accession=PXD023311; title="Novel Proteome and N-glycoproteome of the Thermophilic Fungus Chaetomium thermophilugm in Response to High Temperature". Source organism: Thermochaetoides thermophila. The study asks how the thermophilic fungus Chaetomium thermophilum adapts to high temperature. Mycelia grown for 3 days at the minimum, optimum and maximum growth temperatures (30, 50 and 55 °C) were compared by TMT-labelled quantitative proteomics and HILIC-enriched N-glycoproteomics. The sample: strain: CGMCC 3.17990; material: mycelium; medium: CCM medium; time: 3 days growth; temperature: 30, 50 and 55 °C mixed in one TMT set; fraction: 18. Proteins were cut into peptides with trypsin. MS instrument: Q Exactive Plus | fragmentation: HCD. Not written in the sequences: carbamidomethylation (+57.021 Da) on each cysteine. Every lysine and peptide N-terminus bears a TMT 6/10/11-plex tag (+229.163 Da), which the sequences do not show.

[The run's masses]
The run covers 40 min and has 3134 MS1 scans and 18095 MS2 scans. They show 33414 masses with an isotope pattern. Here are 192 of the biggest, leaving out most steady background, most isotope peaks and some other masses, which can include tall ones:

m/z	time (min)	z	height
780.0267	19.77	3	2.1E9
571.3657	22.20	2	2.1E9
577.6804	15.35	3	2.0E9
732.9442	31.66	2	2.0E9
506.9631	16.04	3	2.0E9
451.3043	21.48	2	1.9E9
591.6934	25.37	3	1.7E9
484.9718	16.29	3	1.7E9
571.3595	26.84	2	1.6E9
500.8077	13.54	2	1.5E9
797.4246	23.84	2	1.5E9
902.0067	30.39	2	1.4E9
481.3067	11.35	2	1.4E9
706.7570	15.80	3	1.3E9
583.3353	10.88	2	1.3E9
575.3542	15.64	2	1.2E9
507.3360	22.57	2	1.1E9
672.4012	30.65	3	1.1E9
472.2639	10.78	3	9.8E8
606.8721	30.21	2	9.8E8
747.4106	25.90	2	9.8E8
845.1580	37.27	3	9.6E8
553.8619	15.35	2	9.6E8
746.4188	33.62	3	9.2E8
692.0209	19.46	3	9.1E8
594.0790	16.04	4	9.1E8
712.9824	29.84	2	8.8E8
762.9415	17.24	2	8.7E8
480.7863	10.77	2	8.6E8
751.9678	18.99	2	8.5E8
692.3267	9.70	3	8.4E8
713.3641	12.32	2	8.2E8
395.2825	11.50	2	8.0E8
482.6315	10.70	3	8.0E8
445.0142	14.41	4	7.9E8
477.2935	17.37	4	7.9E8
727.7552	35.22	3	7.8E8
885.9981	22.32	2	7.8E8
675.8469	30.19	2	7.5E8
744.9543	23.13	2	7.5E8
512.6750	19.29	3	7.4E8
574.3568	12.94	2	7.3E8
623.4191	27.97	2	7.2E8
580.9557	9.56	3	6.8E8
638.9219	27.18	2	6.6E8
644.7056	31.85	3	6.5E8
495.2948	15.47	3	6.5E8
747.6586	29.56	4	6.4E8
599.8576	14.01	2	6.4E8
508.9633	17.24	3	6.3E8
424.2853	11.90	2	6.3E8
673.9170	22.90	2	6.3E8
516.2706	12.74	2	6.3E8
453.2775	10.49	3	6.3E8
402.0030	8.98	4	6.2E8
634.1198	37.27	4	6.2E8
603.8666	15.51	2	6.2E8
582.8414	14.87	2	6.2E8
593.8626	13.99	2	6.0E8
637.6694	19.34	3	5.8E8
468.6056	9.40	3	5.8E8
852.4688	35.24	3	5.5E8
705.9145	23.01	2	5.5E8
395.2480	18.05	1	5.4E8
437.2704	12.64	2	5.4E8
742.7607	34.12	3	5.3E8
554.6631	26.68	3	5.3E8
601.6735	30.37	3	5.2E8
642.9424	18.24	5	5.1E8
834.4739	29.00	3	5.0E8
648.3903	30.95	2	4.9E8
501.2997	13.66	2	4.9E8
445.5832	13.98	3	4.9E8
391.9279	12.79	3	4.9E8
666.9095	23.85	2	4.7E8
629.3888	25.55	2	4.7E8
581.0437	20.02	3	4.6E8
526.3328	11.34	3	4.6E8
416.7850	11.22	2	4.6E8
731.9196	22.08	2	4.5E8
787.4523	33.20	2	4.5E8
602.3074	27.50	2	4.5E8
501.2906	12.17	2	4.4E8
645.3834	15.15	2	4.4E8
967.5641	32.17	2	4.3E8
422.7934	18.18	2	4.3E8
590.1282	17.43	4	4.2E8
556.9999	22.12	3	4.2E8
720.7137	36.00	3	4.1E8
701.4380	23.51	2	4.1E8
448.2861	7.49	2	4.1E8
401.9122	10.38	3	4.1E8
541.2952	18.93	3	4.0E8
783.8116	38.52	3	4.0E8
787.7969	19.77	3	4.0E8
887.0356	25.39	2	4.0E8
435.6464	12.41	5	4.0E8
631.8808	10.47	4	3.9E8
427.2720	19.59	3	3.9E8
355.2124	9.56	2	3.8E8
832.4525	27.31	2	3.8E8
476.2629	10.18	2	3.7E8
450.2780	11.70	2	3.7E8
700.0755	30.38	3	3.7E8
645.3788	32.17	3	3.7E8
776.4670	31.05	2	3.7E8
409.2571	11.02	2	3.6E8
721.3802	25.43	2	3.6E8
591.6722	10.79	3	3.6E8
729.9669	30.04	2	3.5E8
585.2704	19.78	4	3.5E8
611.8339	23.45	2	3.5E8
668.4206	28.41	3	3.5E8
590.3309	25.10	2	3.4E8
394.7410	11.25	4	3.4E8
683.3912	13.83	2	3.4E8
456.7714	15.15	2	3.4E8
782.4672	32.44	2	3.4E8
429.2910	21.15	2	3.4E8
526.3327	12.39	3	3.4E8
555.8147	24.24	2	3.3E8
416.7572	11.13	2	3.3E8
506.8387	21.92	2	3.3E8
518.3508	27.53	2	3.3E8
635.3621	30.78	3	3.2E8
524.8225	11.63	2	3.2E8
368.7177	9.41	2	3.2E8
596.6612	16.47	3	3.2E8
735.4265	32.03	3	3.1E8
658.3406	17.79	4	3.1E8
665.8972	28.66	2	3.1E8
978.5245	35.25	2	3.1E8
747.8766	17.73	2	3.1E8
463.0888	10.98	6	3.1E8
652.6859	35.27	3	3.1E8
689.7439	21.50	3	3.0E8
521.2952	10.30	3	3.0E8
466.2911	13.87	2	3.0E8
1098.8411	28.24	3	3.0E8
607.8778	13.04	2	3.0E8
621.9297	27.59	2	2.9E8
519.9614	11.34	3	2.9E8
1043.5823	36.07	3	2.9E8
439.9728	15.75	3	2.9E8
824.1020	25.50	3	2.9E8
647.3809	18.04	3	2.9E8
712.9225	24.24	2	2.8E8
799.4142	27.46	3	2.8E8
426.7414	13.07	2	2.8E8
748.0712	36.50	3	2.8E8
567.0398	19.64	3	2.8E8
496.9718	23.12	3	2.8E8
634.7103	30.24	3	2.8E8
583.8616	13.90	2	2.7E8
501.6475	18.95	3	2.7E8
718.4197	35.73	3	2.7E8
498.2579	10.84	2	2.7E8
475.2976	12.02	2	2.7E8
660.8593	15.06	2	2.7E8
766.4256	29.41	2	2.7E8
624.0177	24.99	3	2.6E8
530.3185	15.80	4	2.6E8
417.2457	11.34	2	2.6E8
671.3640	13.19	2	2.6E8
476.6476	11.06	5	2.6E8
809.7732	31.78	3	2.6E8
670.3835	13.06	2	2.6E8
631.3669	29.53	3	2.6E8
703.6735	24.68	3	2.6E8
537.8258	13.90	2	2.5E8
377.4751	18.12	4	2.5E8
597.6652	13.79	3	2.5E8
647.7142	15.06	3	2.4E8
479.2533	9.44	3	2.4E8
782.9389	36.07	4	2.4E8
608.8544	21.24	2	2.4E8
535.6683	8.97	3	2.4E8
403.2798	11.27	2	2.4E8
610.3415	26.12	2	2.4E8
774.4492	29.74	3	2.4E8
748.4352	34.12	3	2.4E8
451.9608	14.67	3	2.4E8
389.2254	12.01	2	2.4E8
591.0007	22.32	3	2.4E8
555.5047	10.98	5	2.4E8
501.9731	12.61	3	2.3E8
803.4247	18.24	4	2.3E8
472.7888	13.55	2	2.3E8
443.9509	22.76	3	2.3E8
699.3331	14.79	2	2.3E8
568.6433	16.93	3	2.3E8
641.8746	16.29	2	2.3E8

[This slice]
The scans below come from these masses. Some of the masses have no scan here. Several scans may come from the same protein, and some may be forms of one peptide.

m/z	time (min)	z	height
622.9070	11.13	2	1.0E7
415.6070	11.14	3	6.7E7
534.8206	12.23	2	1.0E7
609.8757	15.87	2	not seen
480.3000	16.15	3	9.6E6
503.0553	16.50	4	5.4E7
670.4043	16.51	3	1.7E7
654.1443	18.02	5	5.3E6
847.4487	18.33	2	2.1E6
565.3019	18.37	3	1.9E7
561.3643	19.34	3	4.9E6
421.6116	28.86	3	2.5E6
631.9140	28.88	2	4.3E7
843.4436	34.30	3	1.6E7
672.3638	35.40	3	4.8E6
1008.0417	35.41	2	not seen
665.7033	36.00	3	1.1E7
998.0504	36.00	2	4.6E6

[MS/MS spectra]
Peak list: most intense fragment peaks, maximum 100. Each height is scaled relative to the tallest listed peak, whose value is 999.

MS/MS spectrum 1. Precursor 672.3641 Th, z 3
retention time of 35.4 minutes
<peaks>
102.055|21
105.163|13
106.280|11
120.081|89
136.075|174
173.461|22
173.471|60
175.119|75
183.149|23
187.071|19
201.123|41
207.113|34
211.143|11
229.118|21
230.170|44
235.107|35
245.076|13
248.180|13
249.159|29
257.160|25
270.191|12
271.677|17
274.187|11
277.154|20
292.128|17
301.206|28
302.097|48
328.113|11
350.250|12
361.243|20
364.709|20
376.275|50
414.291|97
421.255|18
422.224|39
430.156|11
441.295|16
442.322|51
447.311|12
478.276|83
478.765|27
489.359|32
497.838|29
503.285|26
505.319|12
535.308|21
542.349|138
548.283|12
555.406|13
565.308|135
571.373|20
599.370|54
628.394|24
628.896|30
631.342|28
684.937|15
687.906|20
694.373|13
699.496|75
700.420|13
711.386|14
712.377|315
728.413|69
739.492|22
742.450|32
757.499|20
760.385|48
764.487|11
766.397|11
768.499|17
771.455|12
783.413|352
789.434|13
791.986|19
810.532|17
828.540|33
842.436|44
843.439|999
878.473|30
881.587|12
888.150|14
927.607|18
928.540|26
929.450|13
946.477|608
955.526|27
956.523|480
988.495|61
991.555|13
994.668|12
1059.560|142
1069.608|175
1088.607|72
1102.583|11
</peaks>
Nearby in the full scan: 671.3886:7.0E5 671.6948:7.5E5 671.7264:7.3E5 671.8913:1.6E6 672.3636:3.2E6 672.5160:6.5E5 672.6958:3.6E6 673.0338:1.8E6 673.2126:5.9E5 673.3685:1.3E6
Proposed sequence: AIQGEN[Deamidated]IIYAFSGFVR
Probability correct: 99%
Source protein: 40S ribosomal protein S21-like protein (CTHT_0074200, G0SI21, Chaetomium thermophilum)
Peak labels:
  843.439 b6
  946.477 y8
  956.523 b7
  783.413 y7
  712.377 y6
  1069.608 b8
  136.075 Imm-Y
  1059.560 y9
  542.349 b3
  565.308 y5
  414.291 b2
  120.081 Imm-F
  478.276 y4
  175.119 y1
  728.413 b5
  599.370 b4
  302.097 internal GEN[Deamidated]
  230.170 intact tag
  201.123 internal N[Deamidated]I-CO
  235.107 internal YA
  207.113 internal YA-CO
  249.159 internal IY-CO
  301.206 b1
  257.160 y2-NH3
  229.118 internal N[Deamidated]I
  102.055 Imm-E
  277.154 internal IY
  571.373 a4
  187.071 internal GE
  421.255 y3
  292.128 internal FSG
  711.386 b5-NH3
  929.450 y8-NH3
  245.076 internal EN[Deamidated]
  700.420 a5
  694.373 y6-H2O
  548.283 y5-NH3
  274.187 y2
  430.156 internal QGEN[Deamidated]

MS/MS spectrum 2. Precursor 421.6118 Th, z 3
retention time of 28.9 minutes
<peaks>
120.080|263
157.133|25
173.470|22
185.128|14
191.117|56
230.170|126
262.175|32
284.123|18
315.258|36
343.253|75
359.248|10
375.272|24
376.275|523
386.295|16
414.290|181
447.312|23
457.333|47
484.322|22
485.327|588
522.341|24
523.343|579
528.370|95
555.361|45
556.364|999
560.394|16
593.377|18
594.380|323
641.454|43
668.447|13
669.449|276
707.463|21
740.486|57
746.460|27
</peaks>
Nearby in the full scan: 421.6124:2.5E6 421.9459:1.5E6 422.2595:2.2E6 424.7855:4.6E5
Proposed sequence: LAAALAFK
Probability correct: 99%
Source protein: Importin N-terminal domain-containing protein (CTHT_0061850, G0SFF4, Chaetomium thermophilum)
Peak labels:
  556.364 b4
  485.327 b3
  523.343 y2
  376.275 y1
  594.380 y3
  669.449 b5
  120.080 Imm-F
  414.290 b2
  230.170 intact tag
  528.370 a4
  343.253 b1
  740.486 b6
  457.333 a3
  641.454 a5
  315.258 a1
  262.175 y2++
  157.133 internal AL-CO
  707.463 y4
  386.295 a2
  185.128 internal AL
  359.248 y1-NH3

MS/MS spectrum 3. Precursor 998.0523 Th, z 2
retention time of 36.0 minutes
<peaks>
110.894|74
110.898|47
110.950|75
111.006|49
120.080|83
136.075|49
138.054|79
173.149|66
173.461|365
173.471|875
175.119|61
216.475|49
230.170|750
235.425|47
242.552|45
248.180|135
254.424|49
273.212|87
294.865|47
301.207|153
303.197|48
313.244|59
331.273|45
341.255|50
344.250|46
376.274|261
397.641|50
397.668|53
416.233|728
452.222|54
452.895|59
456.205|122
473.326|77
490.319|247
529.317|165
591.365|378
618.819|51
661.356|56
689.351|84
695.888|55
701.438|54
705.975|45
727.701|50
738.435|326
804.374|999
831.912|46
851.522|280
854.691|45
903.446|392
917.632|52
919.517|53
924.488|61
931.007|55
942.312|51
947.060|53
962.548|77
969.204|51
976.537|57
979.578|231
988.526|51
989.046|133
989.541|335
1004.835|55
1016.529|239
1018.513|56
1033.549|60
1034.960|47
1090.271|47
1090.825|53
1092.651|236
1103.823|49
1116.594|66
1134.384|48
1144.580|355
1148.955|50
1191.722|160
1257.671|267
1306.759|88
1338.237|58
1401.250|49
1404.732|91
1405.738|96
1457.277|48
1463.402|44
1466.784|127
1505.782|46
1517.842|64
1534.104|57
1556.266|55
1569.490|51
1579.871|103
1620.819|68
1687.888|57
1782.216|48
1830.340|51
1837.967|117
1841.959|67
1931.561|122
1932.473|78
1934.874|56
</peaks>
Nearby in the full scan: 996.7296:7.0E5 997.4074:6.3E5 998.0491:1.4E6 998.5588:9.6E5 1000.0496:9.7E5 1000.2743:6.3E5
Proposed sequence: ADICDVLQLFTNK
Probability correct: 99%
Source protein: Importin N-terminal domain-containing protein (CTHT_0061850, G0SFF4, Chaetomium thermophilum)
Peak labels:
  804.374 b5
  230.170 intact tag
  416.233 b2
  903.446 b6
  591.365 y3
  1144.580 b8
  989.541 prec-NH3++
  738.435 y4
  851.522 y5
  1257.671 b9
  376.274 y1
  490.319 y2
  1016.529 b7
  1092.651 y7
  979.578 y6
  529.317 b3
  1191.722 y8
  301.207 b1
  989.046 prec-H2O++
  1466.784 y10
  1579.871 y11
  1405.738 b10 M+1
  1404.732 b10
  1306.759 y9
  273.212 a1
  689.351 b4
  120.080 Imm-F
  962.548 y6-NH3
  1116.594 a8
  661.356 a4
  988.526 a7
  1505.782 b11

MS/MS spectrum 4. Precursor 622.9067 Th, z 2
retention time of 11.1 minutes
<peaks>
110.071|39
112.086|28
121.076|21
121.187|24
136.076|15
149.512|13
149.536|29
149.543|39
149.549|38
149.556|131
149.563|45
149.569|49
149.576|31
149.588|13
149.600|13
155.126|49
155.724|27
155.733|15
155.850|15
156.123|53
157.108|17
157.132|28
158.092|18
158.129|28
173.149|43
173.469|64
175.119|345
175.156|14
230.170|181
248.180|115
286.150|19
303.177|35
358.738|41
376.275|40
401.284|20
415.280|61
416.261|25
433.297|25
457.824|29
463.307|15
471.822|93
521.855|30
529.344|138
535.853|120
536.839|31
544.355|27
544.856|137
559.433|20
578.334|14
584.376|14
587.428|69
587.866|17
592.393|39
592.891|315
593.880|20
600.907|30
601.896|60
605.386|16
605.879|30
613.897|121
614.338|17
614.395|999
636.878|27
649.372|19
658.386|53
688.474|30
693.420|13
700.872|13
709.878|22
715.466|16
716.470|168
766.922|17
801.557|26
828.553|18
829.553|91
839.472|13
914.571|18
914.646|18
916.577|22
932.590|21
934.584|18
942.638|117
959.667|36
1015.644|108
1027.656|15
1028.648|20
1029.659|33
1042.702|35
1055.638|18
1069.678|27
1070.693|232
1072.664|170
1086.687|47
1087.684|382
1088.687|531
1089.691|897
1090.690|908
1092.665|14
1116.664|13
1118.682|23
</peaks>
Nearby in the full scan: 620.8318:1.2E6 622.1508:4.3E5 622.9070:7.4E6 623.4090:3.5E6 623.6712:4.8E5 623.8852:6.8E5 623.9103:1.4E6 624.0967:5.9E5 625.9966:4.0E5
Proposed sequence: KELLAGR
Probability correct: 95%
Source protein: Bystin-like protein (CTHT_0033170, G0S5J4, Chaetomium thermophilum)
Peak labels:
  614.395 prec-NH3++
  175.119 y1
  1070.693 b6
  230.170 intact tag
  716.470 b2
  529.344 y5
  613.897 prec-H2O++
  535.853 b6++
  942.638 b4
  471.822 b4++
  829.553 b3
  587.428 b1
  658.386 y6
  1042.702 a6
  303.177 y3
  688.474 a2
  112.086 Imm-R-NH3
  801.557 a3
  416.261 y4
  559.433 a1
  286.150 y3-NH3
  914.646 a4
  158.092 y1-NH3
  157.108 y1-H2O
  463.307 b4-NH3++

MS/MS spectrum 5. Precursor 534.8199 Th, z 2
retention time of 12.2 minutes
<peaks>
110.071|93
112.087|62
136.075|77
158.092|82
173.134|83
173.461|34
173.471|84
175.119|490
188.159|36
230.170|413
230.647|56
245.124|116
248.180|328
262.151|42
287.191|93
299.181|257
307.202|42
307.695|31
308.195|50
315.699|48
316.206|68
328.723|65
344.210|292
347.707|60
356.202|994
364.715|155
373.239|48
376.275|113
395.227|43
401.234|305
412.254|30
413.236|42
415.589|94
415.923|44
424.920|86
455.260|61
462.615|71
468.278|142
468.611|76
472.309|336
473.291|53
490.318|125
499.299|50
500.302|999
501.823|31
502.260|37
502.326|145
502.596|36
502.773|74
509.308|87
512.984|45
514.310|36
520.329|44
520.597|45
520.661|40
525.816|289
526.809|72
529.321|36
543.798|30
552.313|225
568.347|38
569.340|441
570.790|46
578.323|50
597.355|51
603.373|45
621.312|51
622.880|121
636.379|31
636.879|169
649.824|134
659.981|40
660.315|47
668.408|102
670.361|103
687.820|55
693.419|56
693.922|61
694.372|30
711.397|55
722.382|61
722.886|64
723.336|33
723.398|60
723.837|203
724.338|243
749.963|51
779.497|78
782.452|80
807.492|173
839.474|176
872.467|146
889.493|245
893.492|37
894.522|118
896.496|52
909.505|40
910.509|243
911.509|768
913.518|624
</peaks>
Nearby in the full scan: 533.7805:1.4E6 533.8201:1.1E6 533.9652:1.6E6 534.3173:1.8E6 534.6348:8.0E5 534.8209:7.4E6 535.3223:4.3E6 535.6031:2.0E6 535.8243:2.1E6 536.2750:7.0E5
Proposed sequence: GNVPPLSR
Probability correct: 99%
Source protein: Importin N-terminal domain-containing protein (CTHT_0061850, G0SFF4, Chaetomium thermophilum)
Peak labels:
  500.302 b3
  175.119 y1
  569.340 y5
  230.170 intact tag
  472.309 a3
  401.234 b2
  525.816 prec-H2O++
  552.313 y5-NH3
  807.492 b6
  894.522 b7
  245.124 y2-NH3
  668.408 y6
  287.191 b1
  158.092 y1-NH3
  782.452 y7
  779.497 a6
  112.087 Imm-R-NH3
  455.260 y4-NH3
  597.355 b4
  308.195 internal PPL
  373.239 a2
  395.227 internal PPLS
  262.151 y2

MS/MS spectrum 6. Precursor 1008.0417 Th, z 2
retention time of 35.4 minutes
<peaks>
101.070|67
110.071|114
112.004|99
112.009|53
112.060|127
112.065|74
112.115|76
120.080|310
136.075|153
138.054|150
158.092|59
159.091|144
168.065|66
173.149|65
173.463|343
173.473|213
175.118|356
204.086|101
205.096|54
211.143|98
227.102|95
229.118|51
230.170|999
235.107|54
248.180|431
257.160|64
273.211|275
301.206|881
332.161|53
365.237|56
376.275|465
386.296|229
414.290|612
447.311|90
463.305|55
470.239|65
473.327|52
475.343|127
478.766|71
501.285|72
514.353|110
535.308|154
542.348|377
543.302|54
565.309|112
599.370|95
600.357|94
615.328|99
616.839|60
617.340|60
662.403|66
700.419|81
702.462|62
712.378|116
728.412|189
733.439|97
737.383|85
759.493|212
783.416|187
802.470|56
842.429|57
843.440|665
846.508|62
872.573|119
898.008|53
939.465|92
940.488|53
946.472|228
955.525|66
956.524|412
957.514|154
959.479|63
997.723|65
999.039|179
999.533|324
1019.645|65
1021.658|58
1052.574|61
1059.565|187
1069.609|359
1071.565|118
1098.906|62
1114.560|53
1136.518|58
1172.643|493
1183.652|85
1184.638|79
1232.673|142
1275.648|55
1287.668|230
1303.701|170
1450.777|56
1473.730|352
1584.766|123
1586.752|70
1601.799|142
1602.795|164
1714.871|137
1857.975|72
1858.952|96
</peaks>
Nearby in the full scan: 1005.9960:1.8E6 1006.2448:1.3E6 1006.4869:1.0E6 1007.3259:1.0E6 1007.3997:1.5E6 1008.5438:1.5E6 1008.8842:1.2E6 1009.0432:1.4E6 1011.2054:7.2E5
Same neutral mass as scan 1, at another charge and at about the same time. The peaks in common include that scan's b7, b8, y1, y5, y6, y7, y8 and y9.
Proposed sequence: AIQGEN[Deamidated]IIYAFSGFVR
Probability correct: 99%
Source protein: 40S ribosomal protein S21-like protein (CTHT_0074200, G0SI21, Chaetomium thermophilum)
Peak labels:
  230.170 intact tag
  301.206 b1
  843.440 b6
  414.290 b2
  1172.643 y10
  956.524 b7
  542.348 b3
  1069.609 b8
  175.118 y1
  1473.730 y13
  999.533 prec-NH3++
  120.080 Imm-F
  273.211 a1
  1287.668 y11
  386.296 a2
  946.472 y8
  728.412 b5
  1059.565 y9
  783.416 y7
  999.039 prec-H2O++
  1303.701 b10
  1602.795 y14 M+1
  136.075 Imm-Y
  1601.799 y14
  1232.673 b9
  1714.871 y15
  1584.766 y14-NH3
  712.378 y6
  565.309 y5
  514.353 a3
  599.370 b4
  700.419 a5
  101.070 Imm-Q
  257.160 y2-NH3
  1052.574 b8-NH3
  158.092 y1-NH3
  1450.777 b11
  205.096 internal GF
  235.107 internal YA
  229.118 internal N[Deamidated]I

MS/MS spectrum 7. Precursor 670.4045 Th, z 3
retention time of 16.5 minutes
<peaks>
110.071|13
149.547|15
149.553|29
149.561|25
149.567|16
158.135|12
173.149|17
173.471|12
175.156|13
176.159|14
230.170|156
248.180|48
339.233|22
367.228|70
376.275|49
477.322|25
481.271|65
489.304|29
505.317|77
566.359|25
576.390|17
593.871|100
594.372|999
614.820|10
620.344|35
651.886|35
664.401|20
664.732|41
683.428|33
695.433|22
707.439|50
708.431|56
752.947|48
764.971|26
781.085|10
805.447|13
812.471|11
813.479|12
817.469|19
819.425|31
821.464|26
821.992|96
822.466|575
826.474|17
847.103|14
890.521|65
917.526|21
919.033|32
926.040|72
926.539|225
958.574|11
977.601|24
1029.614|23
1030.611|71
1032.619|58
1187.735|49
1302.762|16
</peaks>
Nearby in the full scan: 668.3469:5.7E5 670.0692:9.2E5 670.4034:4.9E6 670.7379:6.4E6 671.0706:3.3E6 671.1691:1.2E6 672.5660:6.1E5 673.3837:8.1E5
Proposed sequence: HNIIDPIKDEK
Probability correct: 99%
Source protein: Oxidoreductase-like protein (CTHT_0016700, G0S2C0, Chaetomium thermophilum)
Peak labels:
  594.372 y6++
  822.466 b5
  230.170 intact tag
  821.992 y10++
  505.317 y2
  367.228 b1
  481.271 b2
  708.431 y8++
  707.439 b4
  376.275 y1
  1187.735 y6
  752.947 b9++
  664.732 prec-NH3+++
  651.886 y7++
  620.344 y3
  683.428 internal DPIK
  489.304 y4++
  764.971 y9++
  566.359 a3
  977.601 y4
  695.433 b8++
  339.233 a1
  664.401 prec-H2O+++
  817.469 b10++
  1302.762 y7
  110.071 Imm-H
  805.447 b5-NH3
  813.479 y10-NH3++
  812.471 internal PIKDE

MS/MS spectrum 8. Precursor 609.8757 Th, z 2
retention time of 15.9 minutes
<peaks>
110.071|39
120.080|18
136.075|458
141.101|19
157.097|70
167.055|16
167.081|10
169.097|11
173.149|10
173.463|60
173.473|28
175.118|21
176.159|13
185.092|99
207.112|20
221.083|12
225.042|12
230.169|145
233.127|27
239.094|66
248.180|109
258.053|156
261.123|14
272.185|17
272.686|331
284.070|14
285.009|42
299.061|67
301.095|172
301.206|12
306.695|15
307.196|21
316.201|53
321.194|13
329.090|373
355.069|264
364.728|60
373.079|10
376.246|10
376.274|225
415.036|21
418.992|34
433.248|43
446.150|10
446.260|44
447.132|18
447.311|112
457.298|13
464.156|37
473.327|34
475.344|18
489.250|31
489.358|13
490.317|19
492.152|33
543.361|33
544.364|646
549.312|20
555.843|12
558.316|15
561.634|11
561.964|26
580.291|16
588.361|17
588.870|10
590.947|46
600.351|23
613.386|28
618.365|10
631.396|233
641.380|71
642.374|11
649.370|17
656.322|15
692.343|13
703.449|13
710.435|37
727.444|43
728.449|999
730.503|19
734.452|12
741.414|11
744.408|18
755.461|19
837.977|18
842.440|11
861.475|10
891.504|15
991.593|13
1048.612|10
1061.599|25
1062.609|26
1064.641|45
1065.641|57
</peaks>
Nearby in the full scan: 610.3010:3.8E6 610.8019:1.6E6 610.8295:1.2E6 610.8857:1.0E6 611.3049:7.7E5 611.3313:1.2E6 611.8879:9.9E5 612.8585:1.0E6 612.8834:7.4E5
Proposed sequence: no confident match

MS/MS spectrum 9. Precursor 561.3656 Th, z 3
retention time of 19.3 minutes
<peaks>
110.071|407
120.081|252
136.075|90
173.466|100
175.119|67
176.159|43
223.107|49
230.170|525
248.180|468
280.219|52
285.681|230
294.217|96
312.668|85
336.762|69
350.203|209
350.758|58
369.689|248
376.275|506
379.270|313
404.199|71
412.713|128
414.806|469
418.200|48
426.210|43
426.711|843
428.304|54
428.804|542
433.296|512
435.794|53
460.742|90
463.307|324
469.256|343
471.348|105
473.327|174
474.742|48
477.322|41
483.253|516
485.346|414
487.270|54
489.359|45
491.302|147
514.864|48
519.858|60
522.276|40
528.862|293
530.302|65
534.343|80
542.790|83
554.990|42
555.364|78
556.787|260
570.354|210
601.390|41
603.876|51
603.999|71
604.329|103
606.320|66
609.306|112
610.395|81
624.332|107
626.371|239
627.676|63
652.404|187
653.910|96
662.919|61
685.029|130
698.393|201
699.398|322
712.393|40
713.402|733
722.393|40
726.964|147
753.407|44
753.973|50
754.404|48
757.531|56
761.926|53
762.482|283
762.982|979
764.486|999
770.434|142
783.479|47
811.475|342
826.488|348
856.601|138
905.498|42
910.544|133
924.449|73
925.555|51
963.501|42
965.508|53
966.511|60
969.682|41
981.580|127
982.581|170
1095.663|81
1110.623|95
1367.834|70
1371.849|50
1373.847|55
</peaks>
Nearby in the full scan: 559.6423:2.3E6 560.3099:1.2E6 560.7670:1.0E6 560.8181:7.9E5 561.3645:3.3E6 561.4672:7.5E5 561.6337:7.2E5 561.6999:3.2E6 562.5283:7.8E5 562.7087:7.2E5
Proposed sequence: KLGVISYSK
Probability correct: 99%
Source protein: Importin N-terminal domain-containing protein (CTHT_0061850, G0SFF4, Chaetomium thermophilum)
Peak labels:
  713.402 y4
  428.804 b4++
  230.170 intact tag
  376.275 y1
  485.346 b5++
  826.488 y5
  463.307 y2
  379.270 b3++
  528.862 b6++
  626.371 y3
  982.581 y7
  856.601 b4
  653.910 b8++
  294.217 b1++
  136.075 Imm-Y
  1095.663 y8
  610.395 b7++
  555.364 prec-H2O+++
  519.858 b6-H2O++
  350.758 b2++
  757.531 b3
  925.555 y6
  601.390 b7-H2O++
  969.682 b5

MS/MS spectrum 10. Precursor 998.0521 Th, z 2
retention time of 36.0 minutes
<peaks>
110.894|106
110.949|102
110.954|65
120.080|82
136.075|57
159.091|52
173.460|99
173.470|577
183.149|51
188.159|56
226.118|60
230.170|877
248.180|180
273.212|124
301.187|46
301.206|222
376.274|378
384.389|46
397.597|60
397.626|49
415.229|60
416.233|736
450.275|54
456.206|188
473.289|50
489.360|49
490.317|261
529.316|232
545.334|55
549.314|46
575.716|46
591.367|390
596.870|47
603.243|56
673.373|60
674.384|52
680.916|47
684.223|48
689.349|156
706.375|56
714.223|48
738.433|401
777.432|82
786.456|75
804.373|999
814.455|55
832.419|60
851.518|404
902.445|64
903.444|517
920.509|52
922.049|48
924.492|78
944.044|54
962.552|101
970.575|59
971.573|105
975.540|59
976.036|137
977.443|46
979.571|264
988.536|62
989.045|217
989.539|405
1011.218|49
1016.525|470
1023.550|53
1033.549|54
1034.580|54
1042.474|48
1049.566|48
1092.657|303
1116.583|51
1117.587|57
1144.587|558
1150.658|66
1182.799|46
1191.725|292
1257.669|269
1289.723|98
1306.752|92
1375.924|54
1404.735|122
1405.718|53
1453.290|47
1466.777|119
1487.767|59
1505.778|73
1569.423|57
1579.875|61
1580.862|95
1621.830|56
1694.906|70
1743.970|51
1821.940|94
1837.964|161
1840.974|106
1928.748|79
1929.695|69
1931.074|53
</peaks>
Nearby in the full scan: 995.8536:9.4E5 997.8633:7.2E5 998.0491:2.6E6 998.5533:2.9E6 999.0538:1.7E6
The same precursor as scan 3 and at about the same time. The peaks in common include scan 3's y4, y5, y6, y7, y8, y9, y10 and y11.
Proposed sequence: ADICDVLQLFTNK
Probability correct: 99%
Source protein: Importin N-terminal domain-containing protein (CTHT_0061850, G0SFF4, Chaetomium thermophilum)
Peak labels:
  804.373 b5
  230.170 intact tag
  416.233 b2
  1144.587 b8
  903.444 b6
  1016.525 b7
  989.539 prec-NH3++
  851.518 y5
  738.433 y4
  591.367 y3
  376.274 y1
  1092.657 y7
  1191.725 y8
  1257.669 b9
  979.571 y6
  490.317 y2
  529.316 b3
  301.206 b1
  989.045 prec-H2O++
  689.349 b4
  273.212 a1
  1404.735 b10
  1466.777 y10
  962.552 y6-NH3
  1289.723 y9-NH3
  1306.752 y9
  120.080 Imm-F
  1505.778 b11
  1694.906 y12
  988.536 a7
  1579.875 y11
  1487.767 b11-H2O
  1117.587 a8 M+1
  1116.583 a8
  473.289 y2-NH3

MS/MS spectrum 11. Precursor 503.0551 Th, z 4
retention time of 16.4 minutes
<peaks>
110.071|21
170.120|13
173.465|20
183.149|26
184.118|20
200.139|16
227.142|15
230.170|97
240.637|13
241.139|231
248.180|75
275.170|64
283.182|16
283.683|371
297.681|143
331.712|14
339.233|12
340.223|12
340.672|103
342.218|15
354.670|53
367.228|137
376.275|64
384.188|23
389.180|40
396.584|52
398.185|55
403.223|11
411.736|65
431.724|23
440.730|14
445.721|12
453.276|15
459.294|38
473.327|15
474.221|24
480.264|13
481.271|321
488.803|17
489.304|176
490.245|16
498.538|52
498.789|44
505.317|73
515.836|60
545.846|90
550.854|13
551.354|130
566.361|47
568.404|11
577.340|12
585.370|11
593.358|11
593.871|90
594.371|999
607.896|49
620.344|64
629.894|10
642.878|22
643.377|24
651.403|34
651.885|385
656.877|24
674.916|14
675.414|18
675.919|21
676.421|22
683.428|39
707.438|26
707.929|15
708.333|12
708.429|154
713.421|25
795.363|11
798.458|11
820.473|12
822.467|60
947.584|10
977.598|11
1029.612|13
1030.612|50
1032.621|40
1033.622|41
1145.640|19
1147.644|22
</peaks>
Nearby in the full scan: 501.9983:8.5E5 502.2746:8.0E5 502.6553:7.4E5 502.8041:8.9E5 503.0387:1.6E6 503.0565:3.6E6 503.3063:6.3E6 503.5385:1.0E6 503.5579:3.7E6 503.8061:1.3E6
The same neutral mass as scan 7, in a different charge state and at about the same time. Recurring here: scan 7's y1, y2, y3, y4, y4++, y6++, y7++ and y8++.
Proposed sequence: HNIIDPIKDEK
Probability correct: 99%
Source protein: Oxidoreductase-like protein (CTHT_0016700, G0S2C0, Chaetomium thermophilum)
Peak labels:
  594.371 y6++
  651.885 y7++
  481.271 b2
  241.139 b2++
  489.304 y4++
  708.429 y8++
  297.681 b3++
  367.228 b1
  230.170 intact tag
  545.846 y5++
  505.317 y2
  411.736 b5++
  376.275 y1
  620.344 y3
  822.467 b5
  396.584 y6+++
  566.361 a3
  683.428 internal DPIK
  707.438 b4
  643.377 y7-NH3++
  642.878 y7-H2O++
  110.071 Imm-H
  184.118 b1++
  453.276 a2
  339.233 a1
  403.223 b5-NH3++
  585.370 y6-H2O++
  568.404 internal PIK
  977.598 y4

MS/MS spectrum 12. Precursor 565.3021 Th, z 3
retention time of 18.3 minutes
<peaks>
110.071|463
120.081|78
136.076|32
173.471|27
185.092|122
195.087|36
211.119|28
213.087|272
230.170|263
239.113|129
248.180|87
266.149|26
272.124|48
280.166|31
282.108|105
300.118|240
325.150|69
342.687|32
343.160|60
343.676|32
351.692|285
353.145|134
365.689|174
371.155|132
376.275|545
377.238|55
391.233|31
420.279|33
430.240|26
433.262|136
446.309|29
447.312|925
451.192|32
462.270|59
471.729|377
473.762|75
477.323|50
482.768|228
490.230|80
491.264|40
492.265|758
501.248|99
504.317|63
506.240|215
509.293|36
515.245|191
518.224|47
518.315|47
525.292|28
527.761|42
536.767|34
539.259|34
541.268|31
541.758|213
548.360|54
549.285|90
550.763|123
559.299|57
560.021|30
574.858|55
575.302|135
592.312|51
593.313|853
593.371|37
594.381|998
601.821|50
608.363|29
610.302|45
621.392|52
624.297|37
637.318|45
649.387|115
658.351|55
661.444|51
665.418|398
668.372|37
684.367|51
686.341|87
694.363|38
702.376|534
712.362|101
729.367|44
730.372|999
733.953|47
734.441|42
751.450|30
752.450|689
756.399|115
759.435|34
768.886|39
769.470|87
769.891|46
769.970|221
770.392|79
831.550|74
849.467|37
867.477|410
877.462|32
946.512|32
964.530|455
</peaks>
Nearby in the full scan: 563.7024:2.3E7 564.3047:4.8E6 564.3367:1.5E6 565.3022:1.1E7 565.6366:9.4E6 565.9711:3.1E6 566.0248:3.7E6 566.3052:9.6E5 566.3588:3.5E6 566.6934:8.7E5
Proposed sequence: FDTHPDSAFAK
Probability correct: 99%
Source protein: Reductase-like protein (CTHT_0068090, G0SGZ3, Chaetomium thermophilum)
Peak labels:
  730.372 b4
  594.381 y3
  447.312 y2
  593.313 b3
  492.265 b2
  752.450 y5
  376.275 y1
  702.376 a4
  110.071 Imm-H
  964.530 y7
  867.477 y6
  665.418 y4
  471.729 b6++
  213.087 internal PD
  230.170 intact tag
  300.118 internal PDS
  482.768 y7++
  506.240 b7-H2O++
  541.758 b8-H2O++
  515.245 b7++
  365.689 b4++
  575.302 b3-H2O
  371.155 internal PDSA
  239.113 internal TH
  550.763 b8++
  185.092 internal PD-CO
  282.108 internal PDS-H2O
  712.362 b4-H2O
  120.081 Imm-F
  473.762 y7-H2O++
  559.299 prec-H2O+++
  377.238 b1
  601.821 y9++
  518.224 internal PDSAF
  734.441 y5-H2O
  849.467 y6-H2O
  624.297 b9++
  946.512 y7-H2O
  451.192 internal DTHP
  211.119 internal TH-CO

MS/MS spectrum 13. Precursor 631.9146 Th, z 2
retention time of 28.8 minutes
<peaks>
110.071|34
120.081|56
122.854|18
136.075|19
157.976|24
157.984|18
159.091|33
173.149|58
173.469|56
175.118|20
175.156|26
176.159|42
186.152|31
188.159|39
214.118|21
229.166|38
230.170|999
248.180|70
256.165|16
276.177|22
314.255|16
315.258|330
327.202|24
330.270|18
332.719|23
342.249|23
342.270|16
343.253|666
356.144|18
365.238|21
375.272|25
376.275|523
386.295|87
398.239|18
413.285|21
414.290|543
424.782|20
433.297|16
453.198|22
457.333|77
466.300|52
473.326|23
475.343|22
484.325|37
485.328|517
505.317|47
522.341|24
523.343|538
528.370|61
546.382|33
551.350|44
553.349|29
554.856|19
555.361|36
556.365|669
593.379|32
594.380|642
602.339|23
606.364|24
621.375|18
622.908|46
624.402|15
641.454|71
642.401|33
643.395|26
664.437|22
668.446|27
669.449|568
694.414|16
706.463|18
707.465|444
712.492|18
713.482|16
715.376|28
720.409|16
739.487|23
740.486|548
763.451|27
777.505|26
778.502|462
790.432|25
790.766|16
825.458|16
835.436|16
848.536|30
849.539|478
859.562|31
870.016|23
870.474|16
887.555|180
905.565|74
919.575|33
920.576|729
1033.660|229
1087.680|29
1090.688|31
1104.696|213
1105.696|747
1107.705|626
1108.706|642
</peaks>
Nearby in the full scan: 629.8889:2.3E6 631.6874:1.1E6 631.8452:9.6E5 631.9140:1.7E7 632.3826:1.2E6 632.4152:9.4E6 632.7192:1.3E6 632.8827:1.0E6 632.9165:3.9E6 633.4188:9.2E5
The same neutral mass as scan 2, in a different charge state and at about the same time. Shared peaks include that scan's b3, b4, b5, b6, y1, y2, y3 and y4.
Proposed sequence: LAAALAFK
Probability correct: 99%
Source protein: Importin N-terminal domain-containing protein (CTHT_0061850, G0SFF4, Chaetomium thermophilum)
Peak labels:
  230.170 intact tag
  920.576 y7
  556.365 b4
  343.253 b1
  594.380 y3
  669.449 b5
  740.486 b6
  414.290 b2
  523.343 y2
  376.275 y1
  485.328 b3
  849.539 y6
  778.502 y5
  707.465 y4
  315.258 a1
  887.555 b7
  386.295 a2
  457.333 a3
  641.454 a5
  528.370 a4
  120.081 Imm-F
  622.908 prec-H2O++
  859.562 a7
  327.202 internal AAAL
  214.118 internal AAA
  712.492 a6
  256.165 internal AAL

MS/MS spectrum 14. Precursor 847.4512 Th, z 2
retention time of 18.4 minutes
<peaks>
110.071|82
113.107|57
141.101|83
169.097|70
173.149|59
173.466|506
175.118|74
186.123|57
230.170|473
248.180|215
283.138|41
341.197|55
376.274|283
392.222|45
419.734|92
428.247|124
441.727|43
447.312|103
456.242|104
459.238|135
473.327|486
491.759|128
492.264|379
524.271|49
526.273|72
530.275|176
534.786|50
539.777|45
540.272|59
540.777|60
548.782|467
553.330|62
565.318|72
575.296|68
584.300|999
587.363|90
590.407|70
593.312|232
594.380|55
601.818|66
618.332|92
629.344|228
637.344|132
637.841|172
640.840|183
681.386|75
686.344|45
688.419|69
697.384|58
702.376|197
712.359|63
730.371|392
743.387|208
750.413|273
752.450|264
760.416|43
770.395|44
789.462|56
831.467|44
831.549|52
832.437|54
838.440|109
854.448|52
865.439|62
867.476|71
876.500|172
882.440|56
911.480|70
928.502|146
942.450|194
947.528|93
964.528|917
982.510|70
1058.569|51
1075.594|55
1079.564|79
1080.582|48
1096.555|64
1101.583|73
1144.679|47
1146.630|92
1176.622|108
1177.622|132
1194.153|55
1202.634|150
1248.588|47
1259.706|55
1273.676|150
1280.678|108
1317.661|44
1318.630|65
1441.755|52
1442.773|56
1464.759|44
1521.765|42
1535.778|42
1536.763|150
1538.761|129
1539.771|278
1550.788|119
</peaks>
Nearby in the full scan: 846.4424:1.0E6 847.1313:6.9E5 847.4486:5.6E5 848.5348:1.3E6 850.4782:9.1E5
The same neutral mass as scan 12, at another charge and at about the same time. Shared peaks include scan 12's b4, y1, y2, y3, y5, y6, y7 and y9++.
Proposed sequence: FDTHPDSAFAK
Probability correct: 99%
Source protein: Reductase-like protein (CTHT_0068090, G0SGZ3, Chaetomium thermophilum)
Peak labels:
  964.528 y7
  230.170 intact tag
  730.371 b4
  492.264 b2
  376.274 y1
  752.450 y5
  593.312 b3
  702.376 a4
  942.450 b6
  1202.634 y9
  838.440 prec-H2O++
  447.312 y2
  110.071 Imm-H
  1101.583 y8
  565.318 a3
  867.476 y6
  575.296 b3-H2O
  601.818 y9++
  1318.630 b10
  712.359 b4-H2O
  594.380 y3
  1317.661 y10
Another precursor seems to contribute: VSHQTEANALIAQASTTNPK (3+, m/z 847.13): y2 473.327, b3 553.330, b4 681.386, y4 688.419, y5 789.462, y6 876.500, b6 911.480, y7 947.528, b7 982.510, y8 1075.594, b8 1096.555, y9 1146.630, y10 1259.706, b10 1280.678

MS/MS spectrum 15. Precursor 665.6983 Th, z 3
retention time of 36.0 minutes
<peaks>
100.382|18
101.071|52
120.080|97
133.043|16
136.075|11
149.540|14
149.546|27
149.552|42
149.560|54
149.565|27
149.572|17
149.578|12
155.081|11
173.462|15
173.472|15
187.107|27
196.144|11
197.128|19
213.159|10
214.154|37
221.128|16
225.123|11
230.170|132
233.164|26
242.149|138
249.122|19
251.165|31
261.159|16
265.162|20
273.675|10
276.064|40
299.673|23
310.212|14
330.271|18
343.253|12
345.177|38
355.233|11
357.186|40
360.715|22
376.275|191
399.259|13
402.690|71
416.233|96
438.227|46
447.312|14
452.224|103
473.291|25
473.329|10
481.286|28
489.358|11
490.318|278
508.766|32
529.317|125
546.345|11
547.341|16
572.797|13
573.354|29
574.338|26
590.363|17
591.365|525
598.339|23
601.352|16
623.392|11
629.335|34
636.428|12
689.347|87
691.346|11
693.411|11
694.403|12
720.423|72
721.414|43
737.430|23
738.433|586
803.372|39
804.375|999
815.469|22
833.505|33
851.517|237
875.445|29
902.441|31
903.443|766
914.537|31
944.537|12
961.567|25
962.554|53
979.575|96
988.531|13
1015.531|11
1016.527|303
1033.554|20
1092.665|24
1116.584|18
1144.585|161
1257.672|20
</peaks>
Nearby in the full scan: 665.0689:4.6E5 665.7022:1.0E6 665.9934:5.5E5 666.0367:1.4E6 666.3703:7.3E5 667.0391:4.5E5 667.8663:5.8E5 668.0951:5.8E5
Same neutral mass as scan 10, at another charge and at about the same time. Recurring here: scan 10's b9, y1, y2, y3, y4, y5, y6 and y7.
Proposed sequence: ADICDVLQLFTNK
Probability correct: 90%
Source protein: Importin N-terminal domain-containing protein (CTHT_0061850, G0SFF4, Chaetomium thermophilum)
Peak labels:
  804.375 b5
  903.443 b6
  738.433 y4
  591.365 y3
  1016.527 b7
  490.318 y2
  851.517 y5
  376.275 y1
  1144.585 b8
  242.149 internal LQ
  230.170 intact tag
  529.317 b3
  120.080 Imm-F
  416.233 b2
  979.575 y6
  689.347 b4
  720.423 y4-H2O
  962.554 y6-NH3
  101.071 Imm-Q
  721.414 y4-NH3
  276.064 internal CD
  214.154 internal LQ-CO
  833.505 y5-H2O
  573.354 y3-H2O
  875.445 a6
  481.286 y6-H2O++
  233.164 internal LF-CO
  574.338 y3-NH3
  961.567 y6-H2O
  473.291 y2-NH3
  1092.665 y7
  360.715 y4-H2O++
  1257.672 b9
  249.122 internal FT
  1116.584 a8
  221.128 internal FT-CO
  133.043 Imm-C(cam)
  261.159 internal LF
  988.531 a7
  355.233 internal LQL
  213.159 internal VL

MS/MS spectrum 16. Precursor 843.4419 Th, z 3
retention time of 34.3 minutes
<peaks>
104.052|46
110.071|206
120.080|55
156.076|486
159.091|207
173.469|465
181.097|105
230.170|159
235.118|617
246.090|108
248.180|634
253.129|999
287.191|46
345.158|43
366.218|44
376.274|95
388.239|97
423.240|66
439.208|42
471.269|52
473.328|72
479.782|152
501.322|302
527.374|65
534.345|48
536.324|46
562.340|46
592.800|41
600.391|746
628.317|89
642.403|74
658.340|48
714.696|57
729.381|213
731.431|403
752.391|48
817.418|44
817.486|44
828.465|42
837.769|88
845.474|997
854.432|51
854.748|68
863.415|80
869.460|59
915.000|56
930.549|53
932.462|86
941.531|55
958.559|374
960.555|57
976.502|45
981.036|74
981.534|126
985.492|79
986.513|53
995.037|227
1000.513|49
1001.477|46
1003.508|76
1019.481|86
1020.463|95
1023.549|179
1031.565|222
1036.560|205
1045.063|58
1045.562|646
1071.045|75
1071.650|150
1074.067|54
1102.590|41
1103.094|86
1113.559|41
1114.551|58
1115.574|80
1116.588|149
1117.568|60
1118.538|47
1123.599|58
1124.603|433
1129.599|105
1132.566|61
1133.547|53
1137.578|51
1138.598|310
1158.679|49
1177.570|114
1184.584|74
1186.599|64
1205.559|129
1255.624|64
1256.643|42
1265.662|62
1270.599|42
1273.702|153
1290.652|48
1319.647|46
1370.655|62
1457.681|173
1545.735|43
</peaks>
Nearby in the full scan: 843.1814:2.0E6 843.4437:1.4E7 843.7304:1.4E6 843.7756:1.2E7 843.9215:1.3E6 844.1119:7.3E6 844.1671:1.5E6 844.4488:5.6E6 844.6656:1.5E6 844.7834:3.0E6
Proposed sequence: unidentified

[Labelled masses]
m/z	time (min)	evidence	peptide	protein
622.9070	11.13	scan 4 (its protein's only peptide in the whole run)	KELLAGR	Bystin-like protein (G0S5J4) (rests on one peptide)
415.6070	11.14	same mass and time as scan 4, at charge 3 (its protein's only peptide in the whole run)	KELLAGR	Bystin-like protein (G0S5J4) (rests on one peptide)
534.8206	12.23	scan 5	GNVPPLSR	Importin N-terminal domain-containing protein (G0SFF4)
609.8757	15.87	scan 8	unassigned	-
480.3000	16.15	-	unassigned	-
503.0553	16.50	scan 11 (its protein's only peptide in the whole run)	HNIIDPIKDEK	Oxidoreductase-like protein (G0S2C0) (rests on one peptide)
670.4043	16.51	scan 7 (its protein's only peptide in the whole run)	HNIIDPIKDEK	Oxidoreductase-like protein (G0S2C0) (rests on one peptide)
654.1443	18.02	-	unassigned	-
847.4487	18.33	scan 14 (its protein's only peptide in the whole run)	FDTHPDSAFAK	Reductase-like protein (G0SGZ3) (rests on one peptide)
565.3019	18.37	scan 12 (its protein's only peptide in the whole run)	FDTHPDSAFAK	Reductase-like protein (G0SGZ3) (rests on one peptide)
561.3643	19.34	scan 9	KLGVISYSK	Importin N-terminal domain-containing protein (G0SFF4)
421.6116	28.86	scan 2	LAAALAFK	Importin N-terminal domain-containing protein (G0SFF4)
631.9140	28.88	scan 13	LAAALAFK	Importin N-terminal domain-containing protein (G0SFF4)
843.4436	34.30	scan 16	unassigned	-
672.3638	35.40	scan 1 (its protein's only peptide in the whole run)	AIQGEN[Deamidated]IIYAFSGFVR	40S ribosomal protein S21-like protein (G0SI21) (rests on one peptide)
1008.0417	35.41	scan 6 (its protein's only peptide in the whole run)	AIQGEN[Deamidated]IIYAFSGFVR	40S ribosomal protein S21-like protein (G0SI21) (rests on one peptide)
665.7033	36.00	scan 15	ADICDVLQLFTNK	Importin N-terminal domain-containing protein (G0SFF4)
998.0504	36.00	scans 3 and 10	ADICDVLQLFTNK	Importin N-terminal domain-containing protein (G0SFF4)

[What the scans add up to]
- Scans 2, 3, 5, 9, 10, 13 and 15: 4 peptides of Importin N-terminal domain-containing protein (CTHT_0061850, G0SFF4, Chaetomium thermophilum). These scans cover residues 56-63, 265-277, 690-697 and 834-842 of its 958 residues.